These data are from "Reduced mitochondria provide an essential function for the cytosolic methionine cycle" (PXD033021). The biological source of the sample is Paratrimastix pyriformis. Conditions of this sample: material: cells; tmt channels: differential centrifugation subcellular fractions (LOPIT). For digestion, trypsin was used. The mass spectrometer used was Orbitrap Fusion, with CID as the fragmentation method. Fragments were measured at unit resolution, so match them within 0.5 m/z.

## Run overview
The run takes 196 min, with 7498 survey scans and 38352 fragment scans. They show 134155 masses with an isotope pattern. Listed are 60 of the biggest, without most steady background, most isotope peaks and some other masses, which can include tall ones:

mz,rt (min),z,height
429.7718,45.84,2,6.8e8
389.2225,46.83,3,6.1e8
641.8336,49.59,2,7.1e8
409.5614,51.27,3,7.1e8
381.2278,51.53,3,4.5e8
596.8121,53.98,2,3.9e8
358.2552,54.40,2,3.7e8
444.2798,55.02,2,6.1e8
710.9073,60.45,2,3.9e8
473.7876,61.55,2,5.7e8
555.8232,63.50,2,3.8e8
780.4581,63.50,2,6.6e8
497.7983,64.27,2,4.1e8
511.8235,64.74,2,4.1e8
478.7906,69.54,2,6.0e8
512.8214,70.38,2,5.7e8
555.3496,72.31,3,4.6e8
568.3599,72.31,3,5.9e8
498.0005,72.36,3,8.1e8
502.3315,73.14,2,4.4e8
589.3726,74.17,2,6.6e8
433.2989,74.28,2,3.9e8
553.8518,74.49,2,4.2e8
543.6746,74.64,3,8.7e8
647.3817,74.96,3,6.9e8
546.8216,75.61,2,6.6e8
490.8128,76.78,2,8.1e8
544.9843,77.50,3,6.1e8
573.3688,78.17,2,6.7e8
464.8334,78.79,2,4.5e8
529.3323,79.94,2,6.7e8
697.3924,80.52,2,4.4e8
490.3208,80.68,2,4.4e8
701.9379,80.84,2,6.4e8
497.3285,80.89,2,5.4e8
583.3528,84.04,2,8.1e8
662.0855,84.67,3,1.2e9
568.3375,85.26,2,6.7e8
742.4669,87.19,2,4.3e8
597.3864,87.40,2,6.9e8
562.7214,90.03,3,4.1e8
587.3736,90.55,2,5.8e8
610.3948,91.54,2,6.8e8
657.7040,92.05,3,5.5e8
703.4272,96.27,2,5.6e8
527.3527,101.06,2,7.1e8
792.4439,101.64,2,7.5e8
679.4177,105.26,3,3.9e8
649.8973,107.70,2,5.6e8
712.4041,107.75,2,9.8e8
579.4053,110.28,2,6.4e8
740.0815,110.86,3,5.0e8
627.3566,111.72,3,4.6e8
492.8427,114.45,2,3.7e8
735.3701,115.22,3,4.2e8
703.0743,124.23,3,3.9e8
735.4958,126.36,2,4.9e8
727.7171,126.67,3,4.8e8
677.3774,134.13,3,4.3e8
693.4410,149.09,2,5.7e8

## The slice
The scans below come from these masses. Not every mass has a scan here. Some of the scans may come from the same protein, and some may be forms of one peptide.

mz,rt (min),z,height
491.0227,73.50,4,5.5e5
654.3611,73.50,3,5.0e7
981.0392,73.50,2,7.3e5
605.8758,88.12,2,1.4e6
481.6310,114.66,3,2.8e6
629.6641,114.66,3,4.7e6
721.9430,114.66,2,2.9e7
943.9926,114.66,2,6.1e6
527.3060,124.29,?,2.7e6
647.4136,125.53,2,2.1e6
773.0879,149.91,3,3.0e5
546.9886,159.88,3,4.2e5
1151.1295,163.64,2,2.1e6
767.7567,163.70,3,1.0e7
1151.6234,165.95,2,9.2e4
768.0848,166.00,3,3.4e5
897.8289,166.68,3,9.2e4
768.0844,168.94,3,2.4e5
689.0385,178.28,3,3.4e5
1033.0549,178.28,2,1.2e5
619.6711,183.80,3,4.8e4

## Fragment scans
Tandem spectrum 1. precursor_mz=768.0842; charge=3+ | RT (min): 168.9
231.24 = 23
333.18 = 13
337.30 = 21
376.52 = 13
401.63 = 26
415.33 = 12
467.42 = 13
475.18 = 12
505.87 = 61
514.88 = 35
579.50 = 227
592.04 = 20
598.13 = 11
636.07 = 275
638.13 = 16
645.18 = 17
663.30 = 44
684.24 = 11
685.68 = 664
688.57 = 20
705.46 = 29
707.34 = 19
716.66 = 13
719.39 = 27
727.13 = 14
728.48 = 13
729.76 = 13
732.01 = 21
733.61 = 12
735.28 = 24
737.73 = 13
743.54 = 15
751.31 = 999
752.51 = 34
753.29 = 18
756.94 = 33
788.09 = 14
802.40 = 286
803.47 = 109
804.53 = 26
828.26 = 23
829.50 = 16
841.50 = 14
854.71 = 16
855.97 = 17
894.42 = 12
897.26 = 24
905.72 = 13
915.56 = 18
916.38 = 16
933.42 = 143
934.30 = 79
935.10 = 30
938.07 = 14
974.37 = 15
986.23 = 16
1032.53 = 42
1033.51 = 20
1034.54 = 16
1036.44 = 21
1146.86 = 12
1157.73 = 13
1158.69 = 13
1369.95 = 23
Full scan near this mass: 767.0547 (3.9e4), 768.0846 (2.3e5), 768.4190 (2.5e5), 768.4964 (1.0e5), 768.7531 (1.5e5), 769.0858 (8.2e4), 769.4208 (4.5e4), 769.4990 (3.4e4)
Marked peaks:
- 231.24: y4(2+)
- 705.46: y6
- 802.40: y7
- 401.63: y7(2+)
- 933.42: y8
- 1032.53: y9
- 828.26: b5
- 579.50: b8(2+)
- 636.07: b9(2+)
- 1369.95: b10
- 685.68: b10(2+)
- 751.31: b11(2+)
- 803.47: y7+i
- 934.30: y8+i
- 1033.51: y9+i
Best hit: (+229.16)-LN(+0.98)QLESLELVMPIMQTGR [0.55] / (+229.16)-LNQ(+0.98)LESLELVMPIMQTGR [0.40]
From: Clathrin heavy chain (PAPYR_10260, A0ABQ8U846)

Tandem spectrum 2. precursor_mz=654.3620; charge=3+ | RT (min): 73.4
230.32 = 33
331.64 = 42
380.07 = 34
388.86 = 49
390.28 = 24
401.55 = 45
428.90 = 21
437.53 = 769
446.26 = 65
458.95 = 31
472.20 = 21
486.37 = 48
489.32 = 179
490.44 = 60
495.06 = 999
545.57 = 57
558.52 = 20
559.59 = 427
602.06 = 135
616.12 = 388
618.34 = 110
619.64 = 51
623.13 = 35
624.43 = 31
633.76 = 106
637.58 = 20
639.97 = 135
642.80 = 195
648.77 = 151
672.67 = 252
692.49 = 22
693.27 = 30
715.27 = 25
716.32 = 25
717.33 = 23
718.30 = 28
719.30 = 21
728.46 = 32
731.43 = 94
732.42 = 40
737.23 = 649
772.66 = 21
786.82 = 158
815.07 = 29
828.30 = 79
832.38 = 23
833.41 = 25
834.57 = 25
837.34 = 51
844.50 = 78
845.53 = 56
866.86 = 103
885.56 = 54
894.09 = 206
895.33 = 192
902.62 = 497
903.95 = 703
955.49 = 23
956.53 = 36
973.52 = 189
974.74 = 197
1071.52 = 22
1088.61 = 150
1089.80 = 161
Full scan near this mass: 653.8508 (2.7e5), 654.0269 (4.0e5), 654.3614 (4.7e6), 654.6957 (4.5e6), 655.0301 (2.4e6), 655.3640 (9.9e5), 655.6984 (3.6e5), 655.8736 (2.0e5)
Marked peaks:
- 390.28: y3
- 489.32: y4
- 618.34: y5
- 731.43: y6
- 844.50: y7
- 973.52: y8
- 1088.61: y9
- 437.53: b4(2+)
- 495.06: b5(2+)
- 559.59: b6(2+)
- 616.12: b7(2+)
- 672.67: b8(2+)
- 737.23: b9(2+)
- 786.82: b10(2+)
- 894.09: b12(2+)
- 956.53: y8-NH3
- 1071.52: y9-NH3
- 648.77: precursor-H2O(3+)
- 490.44: y4+i
- 732.42: y6+i
Best hit: (+229.16)-GK(+229.16)NDDELIEVTNR [0.99]
From: Clathrin heavy chain (PAPYR_10260, A0ABQ8U846)

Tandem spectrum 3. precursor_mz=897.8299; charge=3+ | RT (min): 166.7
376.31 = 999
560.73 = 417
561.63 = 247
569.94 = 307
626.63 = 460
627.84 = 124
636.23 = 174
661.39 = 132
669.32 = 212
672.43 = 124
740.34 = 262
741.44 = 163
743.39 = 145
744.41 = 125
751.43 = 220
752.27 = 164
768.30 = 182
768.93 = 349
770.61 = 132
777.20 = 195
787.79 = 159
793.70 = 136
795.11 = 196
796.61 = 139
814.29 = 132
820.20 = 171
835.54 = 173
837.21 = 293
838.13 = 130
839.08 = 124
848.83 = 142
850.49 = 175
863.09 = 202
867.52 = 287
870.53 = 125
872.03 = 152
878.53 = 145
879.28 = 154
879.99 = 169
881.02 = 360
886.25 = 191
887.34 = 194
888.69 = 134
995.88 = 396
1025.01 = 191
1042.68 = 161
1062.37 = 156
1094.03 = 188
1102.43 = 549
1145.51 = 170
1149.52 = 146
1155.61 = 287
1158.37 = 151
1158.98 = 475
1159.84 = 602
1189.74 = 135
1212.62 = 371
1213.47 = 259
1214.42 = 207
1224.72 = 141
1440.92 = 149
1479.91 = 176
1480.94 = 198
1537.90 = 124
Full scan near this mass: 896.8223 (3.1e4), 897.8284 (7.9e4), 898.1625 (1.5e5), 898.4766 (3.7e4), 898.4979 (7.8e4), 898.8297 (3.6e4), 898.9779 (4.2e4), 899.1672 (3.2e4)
Marked peaks:
- 376.31: y1
- 751.43: y4
- 995.88: y6
- 1155.61: y7
- 1212.62: y8
- 1440.92: y10
- 669.32: b4
- 867.52: b6
- 569.94: b9(2+)
- 626.63: b10(2+)
- 1479.91: b12
- 768.93: b13(2+)
- 1102.43: b18(2+)
- 1158.98: b19(2+)
- 850.49: b6-NH3
- 1213.47: y8+i
- 1480.94: b12+i
Best hit: (+229.16)-QTPIVVGTLLDLGC(+57.02)N(+0.98)EDFIK(+229.16) [0.90]
From: Clathrin heavy chain (PAPYR_10260, A0ABQ8U846)

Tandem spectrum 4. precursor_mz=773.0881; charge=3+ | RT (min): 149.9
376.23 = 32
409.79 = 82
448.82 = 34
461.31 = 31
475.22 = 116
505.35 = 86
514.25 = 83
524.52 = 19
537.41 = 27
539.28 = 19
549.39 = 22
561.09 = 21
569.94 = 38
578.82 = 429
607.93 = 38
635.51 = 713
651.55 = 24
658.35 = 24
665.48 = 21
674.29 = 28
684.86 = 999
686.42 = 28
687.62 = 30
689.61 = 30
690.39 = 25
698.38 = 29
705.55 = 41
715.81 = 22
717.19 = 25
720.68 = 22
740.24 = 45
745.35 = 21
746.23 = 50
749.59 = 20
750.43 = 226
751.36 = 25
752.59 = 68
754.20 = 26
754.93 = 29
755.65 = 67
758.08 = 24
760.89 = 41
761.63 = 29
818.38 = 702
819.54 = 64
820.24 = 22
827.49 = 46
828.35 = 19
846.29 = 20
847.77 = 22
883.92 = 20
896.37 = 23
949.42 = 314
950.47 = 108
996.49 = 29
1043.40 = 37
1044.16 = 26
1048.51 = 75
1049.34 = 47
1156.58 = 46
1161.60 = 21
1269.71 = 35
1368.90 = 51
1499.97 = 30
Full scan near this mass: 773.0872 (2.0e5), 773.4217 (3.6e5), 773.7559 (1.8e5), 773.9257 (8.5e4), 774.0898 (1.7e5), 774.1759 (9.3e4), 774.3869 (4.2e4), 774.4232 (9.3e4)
Marked peaks:
- 461.31: y4
- 818.38: y7
- 409.79: y7(2+)
- 949.42: y8
- 475.22: y8(2+)
- 1048.51: y9
- 1161.60: y10
- 698.38: b4
- 827.49: b5
- 514.25: b7(2+)
- 1156.58: b8
- 578.82: b8(2+)
- 1269.71: b9
- 635.51: b9(2+)
- 1368.90: b10
- 684.86: b10(2+)
- 750.43: b11(2+)
- 896.37: b6-H2O
- 505.35: b7-H2O(2+)
- 819.54: y7+i
- 828.35: b5+i
- 950.47: y8+i
- 1049.34: y9+i
Best hit: (+229.16)-LNQLESLELVMPIM(+15.99)QTGR [0.90]
From: Clathrin heavy chain (PAPYR_10260, A0ABQ8U846)

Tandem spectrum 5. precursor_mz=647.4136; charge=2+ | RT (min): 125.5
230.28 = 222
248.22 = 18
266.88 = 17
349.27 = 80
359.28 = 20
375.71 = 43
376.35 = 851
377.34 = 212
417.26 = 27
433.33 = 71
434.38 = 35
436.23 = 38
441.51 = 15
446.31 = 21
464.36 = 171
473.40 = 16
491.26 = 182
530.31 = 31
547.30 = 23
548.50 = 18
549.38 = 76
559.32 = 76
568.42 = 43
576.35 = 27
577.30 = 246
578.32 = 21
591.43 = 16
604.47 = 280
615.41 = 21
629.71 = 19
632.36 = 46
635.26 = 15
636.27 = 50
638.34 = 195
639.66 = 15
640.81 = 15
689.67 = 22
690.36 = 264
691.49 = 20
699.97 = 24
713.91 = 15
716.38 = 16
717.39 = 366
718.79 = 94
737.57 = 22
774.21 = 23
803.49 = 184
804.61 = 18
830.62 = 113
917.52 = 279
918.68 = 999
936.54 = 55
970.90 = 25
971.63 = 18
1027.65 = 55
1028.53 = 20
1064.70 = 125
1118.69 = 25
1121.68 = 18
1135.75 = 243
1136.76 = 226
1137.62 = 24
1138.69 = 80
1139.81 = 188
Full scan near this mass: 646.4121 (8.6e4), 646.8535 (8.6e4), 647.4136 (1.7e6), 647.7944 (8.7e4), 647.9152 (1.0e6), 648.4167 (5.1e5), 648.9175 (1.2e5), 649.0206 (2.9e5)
Marked peaks:
- 376.35: y1
- 491.26: y2
- 604.47: y3
- 717.39: y4
- 830.62: y5
- 917.52: y6
- 464.36: b2
- 577.30: b3
- 690.36: b4
- 803.49: b5
- 918.68: b6
- 446.31: b2-H2O
- 559.32: b3-H2O
- 349.27: a1
- 436.23: a2
- 549.38: a3
- 638.34: precursor-H2O(2+)
- 578.32: b3+i
- 691.49: b4+i
- 804.61: b5+i
Best hit: (+229.16)-FSLLLDK(+229.16) [0.60] / (+229.16)-FSILLDK(+229.16) [0.35]
From: Clathrin heavy chain (PAPYR_10260, A0ABQ8U846)

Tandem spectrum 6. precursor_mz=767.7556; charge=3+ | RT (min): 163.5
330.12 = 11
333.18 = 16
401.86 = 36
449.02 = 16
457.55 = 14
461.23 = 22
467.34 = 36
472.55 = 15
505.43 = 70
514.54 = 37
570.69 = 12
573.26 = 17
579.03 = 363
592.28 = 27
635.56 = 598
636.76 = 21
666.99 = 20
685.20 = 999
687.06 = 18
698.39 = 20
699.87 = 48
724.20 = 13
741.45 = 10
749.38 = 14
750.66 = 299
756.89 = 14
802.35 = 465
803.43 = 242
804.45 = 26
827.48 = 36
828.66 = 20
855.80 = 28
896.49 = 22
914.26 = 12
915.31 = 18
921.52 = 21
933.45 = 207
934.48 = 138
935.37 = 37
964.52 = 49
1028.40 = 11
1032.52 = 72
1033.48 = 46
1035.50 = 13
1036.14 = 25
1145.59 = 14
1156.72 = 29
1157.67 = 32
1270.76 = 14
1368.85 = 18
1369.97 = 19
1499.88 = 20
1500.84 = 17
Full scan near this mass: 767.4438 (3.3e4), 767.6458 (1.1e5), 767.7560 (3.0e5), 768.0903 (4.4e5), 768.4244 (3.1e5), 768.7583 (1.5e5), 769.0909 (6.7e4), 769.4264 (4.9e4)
Relative to scan 4, the neutral mass is about 16.00 Da lighter. Recurring here: scan 4's b4, b5, b8, b8(2+), b9(2+), b10(2+), b11(2+) and y4. Moved by the same mass, divided by the ion's charge: scan 4's y7(2+) to 401.86, y8 to 933.45, y8(2+) to 467.34, y9 to 1032.52, y10 to 1145.59.
Marked peaks:
- 333.18: y3
- 461.23: y4
- 592.28: y5
- 401.86: y7(2+)
- 933.45: y8
- 467.34: y8(2+)
- 1032.52: y9
- 1145.59: y10
- 698.39: b4
- 827.48: b5
- 1156.72: b8
- 579.03: b8(2+)
- 635.56: b9(2+)
- 685.20: b10(2+)
- 750.66: b11(2+)
- 896.49: b6-H2O
- 802.35: y7 or y14(2+)
- 828.66: b5+i
- 934.48: y8+i
- 1033.48: y9+i
Best hit: (+229.16)-LNQLESLELVMPIMQTGR [0.99]
From: Clathrin heavy chain (PAPYR_10260, A0ABQ8U846)

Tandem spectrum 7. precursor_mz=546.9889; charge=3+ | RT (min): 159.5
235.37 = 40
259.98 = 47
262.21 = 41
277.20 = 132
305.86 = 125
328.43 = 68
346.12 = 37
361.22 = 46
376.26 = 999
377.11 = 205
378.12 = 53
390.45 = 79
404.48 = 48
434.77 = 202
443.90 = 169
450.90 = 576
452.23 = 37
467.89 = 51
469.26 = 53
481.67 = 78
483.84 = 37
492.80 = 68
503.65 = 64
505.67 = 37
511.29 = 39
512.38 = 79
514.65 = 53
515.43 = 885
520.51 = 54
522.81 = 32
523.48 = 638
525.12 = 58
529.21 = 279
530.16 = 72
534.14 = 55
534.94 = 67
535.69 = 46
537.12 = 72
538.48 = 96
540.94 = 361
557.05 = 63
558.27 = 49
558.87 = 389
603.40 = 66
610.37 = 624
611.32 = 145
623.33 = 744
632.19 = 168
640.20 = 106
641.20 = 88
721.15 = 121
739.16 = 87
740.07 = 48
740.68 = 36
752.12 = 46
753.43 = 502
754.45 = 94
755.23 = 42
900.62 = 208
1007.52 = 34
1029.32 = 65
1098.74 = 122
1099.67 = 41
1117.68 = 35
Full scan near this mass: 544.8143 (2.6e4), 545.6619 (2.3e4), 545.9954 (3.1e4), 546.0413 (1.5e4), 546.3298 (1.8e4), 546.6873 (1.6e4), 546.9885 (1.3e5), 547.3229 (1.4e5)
Marked peaks:
- 376.26: y1
- 523.48: y2
- 262.21: y2(2+)
- 610.37: y3
- 305.86: y3(2+)
- 739.16: y4
- 443.90: y5(2+)
- 511.29: b3
- 640.20: b4
- 753.43: b5
- 900.62: b6
- 450.90: b6(2+)
- 515.43: b7(2+)
- 558.87: b8(2+)
- 632.19: b9(2+)
- 434.77: y5-H2O(2+)
- 623.33: b9-H2O(2+)
- 540.94: precursor-H2O(3+)
- 377.11: y1+i
- 611.32: y3+i
- 740.07: y4+i
- 754.45: b5+i
Best hit: (+229.16)-PLAELFESFK(+229.16) [0.99]
From: Clathrin heavy chain (PAPYR_10260, A0ABQ8U846)

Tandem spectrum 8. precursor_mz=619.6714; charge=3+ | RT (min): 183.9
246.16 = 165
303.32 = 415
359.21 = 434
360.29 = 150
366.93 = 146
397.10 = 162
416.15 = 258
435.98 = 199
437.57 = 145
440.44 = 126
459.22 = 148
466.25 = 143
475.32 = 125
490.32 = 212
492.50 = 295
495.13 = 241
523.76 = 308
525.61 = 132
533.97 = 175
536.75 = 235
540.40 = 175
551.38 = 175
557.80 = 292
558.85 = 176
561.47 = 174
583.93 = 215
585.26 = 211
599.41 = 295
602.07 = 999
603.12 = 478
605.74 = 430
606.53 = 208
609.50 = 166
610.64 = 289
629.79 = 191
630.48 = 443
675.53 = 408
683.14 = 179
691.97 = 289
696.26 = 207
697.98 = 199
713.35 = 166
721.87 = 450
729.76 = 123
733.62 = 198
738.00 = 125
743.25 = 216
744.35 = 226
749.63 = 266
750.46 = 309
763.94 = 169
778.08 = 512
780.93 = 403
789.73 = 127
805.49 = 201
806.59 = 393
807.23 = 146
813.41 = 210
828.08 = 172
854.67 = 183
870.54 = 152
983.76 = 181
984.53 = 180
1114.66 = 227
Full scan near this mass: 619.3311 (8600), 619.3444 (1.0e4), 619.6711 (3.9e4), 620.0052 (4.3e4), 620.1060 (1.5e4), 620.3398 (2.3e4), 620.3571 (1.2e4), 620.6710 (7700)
Marked peaks:
- 303.32: y2
- 416.15: y3
- 630.48: y5
- 806.59: y14(2+)
- 246.16: b2
- 359.21: b3
- 585.26: b5
- 870.54: b8
- 435.98: b8(2+)
- 983.76: b9
- 492.50: b9(2+)
- 1114.66: b10
- 557.80: b10(2+)
- 721.87: b13(2+)
- 778.08: b14(2+)
- 360.29: b3+i
Best hit: NMIPELTALMIDVLQR [0.99]
From: Clathrin heavy chain (PAPYR_10260, A0ABQ8U846)

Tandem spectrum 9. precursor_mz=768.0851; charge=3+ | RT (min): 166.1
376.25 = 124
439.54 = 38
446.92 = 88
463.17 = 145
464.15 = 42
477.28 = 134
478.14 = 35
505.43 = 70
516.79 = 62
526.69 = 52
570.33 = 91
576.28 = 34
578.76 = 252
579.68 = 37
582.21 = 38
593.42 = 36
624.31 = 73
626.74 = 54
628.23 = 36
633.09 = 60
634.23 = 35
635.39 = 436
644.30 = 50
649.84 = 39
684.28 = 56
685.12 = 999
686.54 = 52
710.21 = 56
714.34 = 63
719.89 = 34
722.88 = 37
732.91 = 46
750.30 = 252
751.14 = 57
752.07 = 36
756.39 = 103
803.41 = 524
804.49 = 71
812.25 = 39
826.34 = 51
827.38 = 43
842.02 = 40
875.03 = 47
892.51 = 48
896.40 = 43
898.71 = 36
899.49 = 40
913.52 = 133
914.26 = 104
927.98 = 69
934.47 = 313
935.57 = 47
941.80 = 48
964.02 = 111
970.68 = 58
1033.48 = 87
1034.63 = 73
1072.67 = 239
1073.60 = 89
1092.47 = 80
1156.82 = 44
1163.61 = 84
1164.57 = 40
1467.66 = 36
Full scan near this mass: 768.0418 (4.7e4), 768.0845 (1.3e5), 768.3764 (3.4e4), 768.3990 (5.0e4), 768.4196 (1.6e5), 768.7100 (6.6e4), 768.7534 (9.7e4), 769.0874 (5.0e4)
Against scan 6, the neutral mass is about 0.99 Da heavier. The peaks in common include scan 6's b8, b8(2+), b9(2+), b10(2+) and b11(2+).
Marked peaks:
- 593.42: y5
- 803.41: y7
- 934.47: y8
- 1033.48: y9
- 1156.82: b8
- 578.76: b8(2+)
- 635.39: b9(2+)
- 685.12: b10(2+)
- 750.30: b11(2+)
- 576.28: y5-NH3
- 896.40: b6-H2O
- 914.26: b6 or y16-H2O(2+)
- 804.49: y7+i
- 935.57: y8+i
Best hit: (+229.16)-LNQLESLELVMPIMQ(+0.98)TGR [0.85] / none of these [0.15]
From: Clathrin heavy chain (PAPYR_10260, A0ABQ8U846)

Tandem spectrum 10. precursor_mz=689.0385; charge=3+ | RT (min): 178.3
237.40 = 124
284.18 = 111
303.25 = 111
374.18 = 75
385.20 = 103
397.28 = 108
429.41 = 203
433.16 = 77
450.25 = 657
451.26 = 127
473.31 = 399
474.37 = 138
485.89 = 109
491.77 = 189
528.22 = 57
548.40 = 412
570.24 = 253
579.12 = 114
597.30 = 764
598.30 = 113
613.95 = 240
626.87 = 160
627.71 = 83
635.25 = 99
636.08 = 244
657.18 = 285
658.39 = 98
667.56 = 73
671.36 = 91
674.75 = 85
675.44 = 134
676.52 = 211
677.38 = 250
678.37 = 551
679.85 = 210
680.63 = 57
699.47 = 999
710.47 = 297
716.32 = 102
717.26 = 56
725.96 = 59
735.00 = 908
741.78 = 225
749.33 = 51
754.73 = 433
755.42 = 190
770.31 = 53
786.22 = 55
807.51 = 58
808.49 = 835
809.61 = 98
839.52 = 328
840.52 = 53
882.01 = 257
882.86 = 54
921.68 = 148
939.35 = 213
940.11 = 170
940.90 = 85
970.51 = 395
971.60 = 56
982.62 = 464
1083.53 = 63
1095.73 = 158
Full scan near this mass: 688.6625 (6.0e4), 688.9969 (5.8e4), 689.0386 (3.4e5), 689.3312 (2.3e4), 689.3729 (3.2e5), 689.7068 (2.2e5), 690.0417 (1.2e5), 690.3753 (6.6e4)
Marked peaks:
- 303.25: y2
- 450.25: y3
- 597.30: y4
- 710.47: y5
- 839.52: y6
- 970.51: y7
- 485.89: y7(2+)
- 1083.53: y8
- 635.25: y10(2+)
- 699.47: b5
- 982.62: b8
- 491.77: b8(2+)
- 1095.73: b9
- 548.40: b9(2+)
- 613.95: b10(2+)
- 678.37: b11(2+)
- 735.00: b12(2+)
- 808.49: b13(2+)
- 882.01: b14(2+)
- 433.16: y3-NH3
- 725.96: b12-H2O(2+)
- 451.26: y3+i
- 598.30: y4+i
- 840.52: y6+i
- 971.60: y7+i
Best hit: (+229.16)-GALVEPGEIMELFFQR [0.99]
From: Clathrin heavy chain (PAPYR_10260, A0ABQ8U846)

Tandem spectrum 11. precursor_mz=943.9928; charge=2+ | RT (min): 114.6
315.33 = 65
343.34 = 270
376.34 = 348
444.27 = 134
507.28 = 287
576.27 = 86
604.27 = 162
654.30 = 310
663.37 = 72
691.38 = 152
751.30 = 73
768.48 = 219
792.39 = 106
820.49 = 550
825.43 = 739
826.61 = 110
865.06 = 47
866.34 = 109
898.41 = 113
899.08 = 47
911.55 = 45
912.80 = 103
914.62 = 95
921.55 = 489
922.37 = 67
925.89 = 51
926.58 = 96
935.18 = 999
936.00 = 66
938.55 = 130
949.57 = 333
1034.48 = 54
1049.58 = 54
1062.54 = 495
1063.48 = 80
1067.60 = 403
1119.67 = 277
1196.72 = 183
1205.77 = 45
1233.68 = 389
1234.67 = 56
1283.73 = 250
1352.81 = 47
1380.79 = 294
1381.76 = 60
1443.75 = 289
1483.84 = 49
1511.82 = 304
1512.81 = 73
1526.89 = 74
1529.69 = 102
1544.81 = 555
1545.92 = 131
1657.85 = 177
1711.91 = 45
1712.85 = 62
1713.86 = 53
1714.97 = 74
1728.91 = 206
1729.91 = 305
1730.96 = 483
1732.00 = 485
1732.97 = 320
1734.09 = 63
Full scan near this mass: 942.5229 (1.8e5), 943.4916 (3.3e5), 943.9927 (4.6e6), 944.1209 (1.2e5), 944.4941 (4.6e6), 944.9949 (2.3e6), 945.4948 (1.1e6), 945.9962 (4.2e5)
Marked peaks:
- 376.34: y1
- 507.28: y2
- 654.30: y3
- 768.48: y4
- 825.43: y5
- 938.55: y6
- 1067.60: y7
- 1196.72: y8
- 1283.73: y9
- 1443.75: y10
- 1544.81: y11
- 343.34: b1
- 444.27: b2
- 604.27: b3
- 691.38: b4
- 820.49: b5
- 949.57: b6
- 1062.54: b7
- 1119.67: b8
- 1233.68: b9
- 1380.79: b10
- 1511.82: b11
- 1049.58: y7-H2O
- 1526.89: y11-H2O
- 315.33: a1
- 576.27: a3
- 663.37: a4
- 792.39: a5
- 1205.77: a9
- 1352.81: a10
- 1483.84: a11
- 921.55: y6-NH3 or a6
- 935.18: precursor-H2O(2+)
- 826.61: y5+i
- 1063.48: b7+i
- 1234.67: b9+i
- 1381.76: b10+i
- 1512.81: b11+i
- 1545.92: y11+i
Best hit: (+229.16)-LTC(+57.02)SEELGNFMK(+229.16) [0.99]
From: Clathrin heavy chain (PAPYR_10260, A0ABQ8U846)

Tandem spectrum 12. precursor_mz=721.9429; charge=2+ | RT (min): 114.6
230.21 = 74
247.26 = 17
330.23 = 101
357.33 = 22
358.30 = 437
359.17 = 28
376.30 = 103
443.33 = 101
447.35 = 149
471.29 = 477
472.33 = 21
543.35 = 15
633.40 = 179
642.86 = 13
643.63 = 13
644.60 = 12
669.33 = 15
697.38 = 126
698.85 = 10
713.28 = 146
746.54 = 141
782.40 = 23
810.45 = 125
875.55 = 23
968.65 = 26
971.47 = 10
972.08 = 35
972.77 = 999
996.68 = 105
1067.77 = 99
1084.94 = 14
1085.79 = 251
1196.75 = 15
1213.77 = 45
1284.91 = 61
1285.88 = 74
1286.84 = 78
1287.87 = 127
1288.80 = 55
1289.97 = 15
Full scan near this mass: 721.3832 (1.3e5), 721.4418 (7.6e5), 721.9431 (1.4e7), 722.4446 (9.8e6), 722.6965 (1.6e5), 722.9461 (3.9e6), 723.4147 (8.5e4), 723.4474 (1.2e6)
Marked peaks:
- 376.30: y1
- 447.35: y2
- 633.40: y3
- 746.54: y4
- 875.55: y5
- 972.77: y6
- 1085.79: y7
- 358.30: b1
- 471.29: b2
- 697.38: b4
- 810.45: b5
- 996.68: b6
- 330.23: a1
- 443.33: a2
- 782.40: a5
- 968.65: a6
- 1067.77: b7 or y7-H2O
- 713.28: precursor-H2O(2+)
- 359.17: b1+i
- 472.33: b2+i
Best hit: (+229.16)-QLPELWAK(+229.16) [0.99]
From: Clathrin heavy chain (PAPYR_10260, A0ABQ8U846)

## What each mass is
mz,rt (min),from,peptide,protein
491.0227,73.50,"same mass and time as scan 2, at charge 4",(+229.16)-GK(+229.16)NDDELIEVTNR,Clathrin heavy chain (A0ABQ8U846)
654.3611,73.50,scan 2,(+229.16)-GK(+229.16)NDDELIEVTNR,Clathrin heavy chain (A0ABQ8U846)
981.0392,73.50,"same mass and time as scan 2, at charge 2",(+229.16)-GK(+229.16)NDDELIEVTNR,Clathrin heavy chain (A0ABQ8U846)
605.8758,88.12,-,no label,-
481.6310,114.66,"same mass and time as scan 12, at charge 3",(+229.16)-QLPELWAK(+229.16),Clathrin heavy chain (A0ABQ8U846)
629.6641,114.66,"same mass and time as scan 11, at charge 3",(+229.16)-LTC(+57.02)SEELGNFMK(+229.16),Clathrin heavy chain (A0ABQ8U846)
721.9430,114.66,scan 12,(+229.16)-QLPELWAK(+229.16),Clathrin heavy chain (A0ABQ8U846)
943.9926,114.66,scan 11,(+229.16)-LTC(+57.02)SEELGNFMK(+229.16),Clathrin heavy chain (A0ABQ8U846)
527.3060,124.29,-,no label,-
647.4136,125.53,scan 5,(+229.16)-FSLLLDK(+229.16) (I or L uncertain),Clathrin heavy chain (A0ABQ8U846)
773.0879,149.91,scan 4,(+229.16)-LNQLESLELVMPIM(+15.99)QTGR,Clathrin heavy chain (A0ABQ8U846)
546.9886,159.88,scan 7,(+229.16)-PLAELFESFK(+229.16),Clathrin heavy chain (A0ABQ8U846)
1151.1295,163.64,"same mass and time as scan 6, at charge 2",(+229.16)-LNQLESLELVMPIMQTGR,Clathrin heavy chain (A0ABQ8U846)
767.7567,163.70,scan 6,(+229.16)-LNQLESLELVMPIMQTGR,Clathrin heavy chain (A0ABQ8U846)
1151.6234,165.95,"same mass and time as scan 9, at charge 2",(+229.16)-LNQLESLELVMPIMQ(+0.98)TGR,Clathrin heavy chain (A0ABQ8U846)
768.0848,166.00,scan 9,(+229.16)-LNQLESLELVMPIMQ(+0.98)TGR,Clathrin heavy chain (A0ABQ8U846)
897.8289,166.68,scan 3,(+229.16)-QTPIVVGTLLDLGC(+57.02)N(+0.98)EDFIK(+229.16),Clathrin heavy chain (A0ABQ8U846)
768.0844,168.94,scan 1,(+229.16)-LN(+0.98)QLESLELVMPIMQTGR (site uncertain),Clathrin heavy chain (A0ABQ8U846)
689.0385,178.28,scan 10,(+229.16)-GALVEPGEIMELFFQR,Clathrin heavy chain (A0ABQ8U846)
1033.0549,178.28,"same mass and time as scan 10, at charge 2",(+229.16)-GALVEPGEIMELFFQR,Clathrin heavy chain (A0ABQ8U846)
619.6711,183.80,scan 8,NMIPELTALMIDVLQR,Clathrin heavy chain (A0ABQ8U846)

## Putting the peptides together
- Scans 1, 2, 3, 4, 5, 6, 7, 8, 9, 10, 11 and 12: 9 peptides of Clathrin heavy chain (PAPYR_10260, A0ABQ8U846). These scans cover residues 409-415, 418-435, 448-459, 533-564, 689-698, 804-823, 918-930 and 945-952 of its 1696 residues.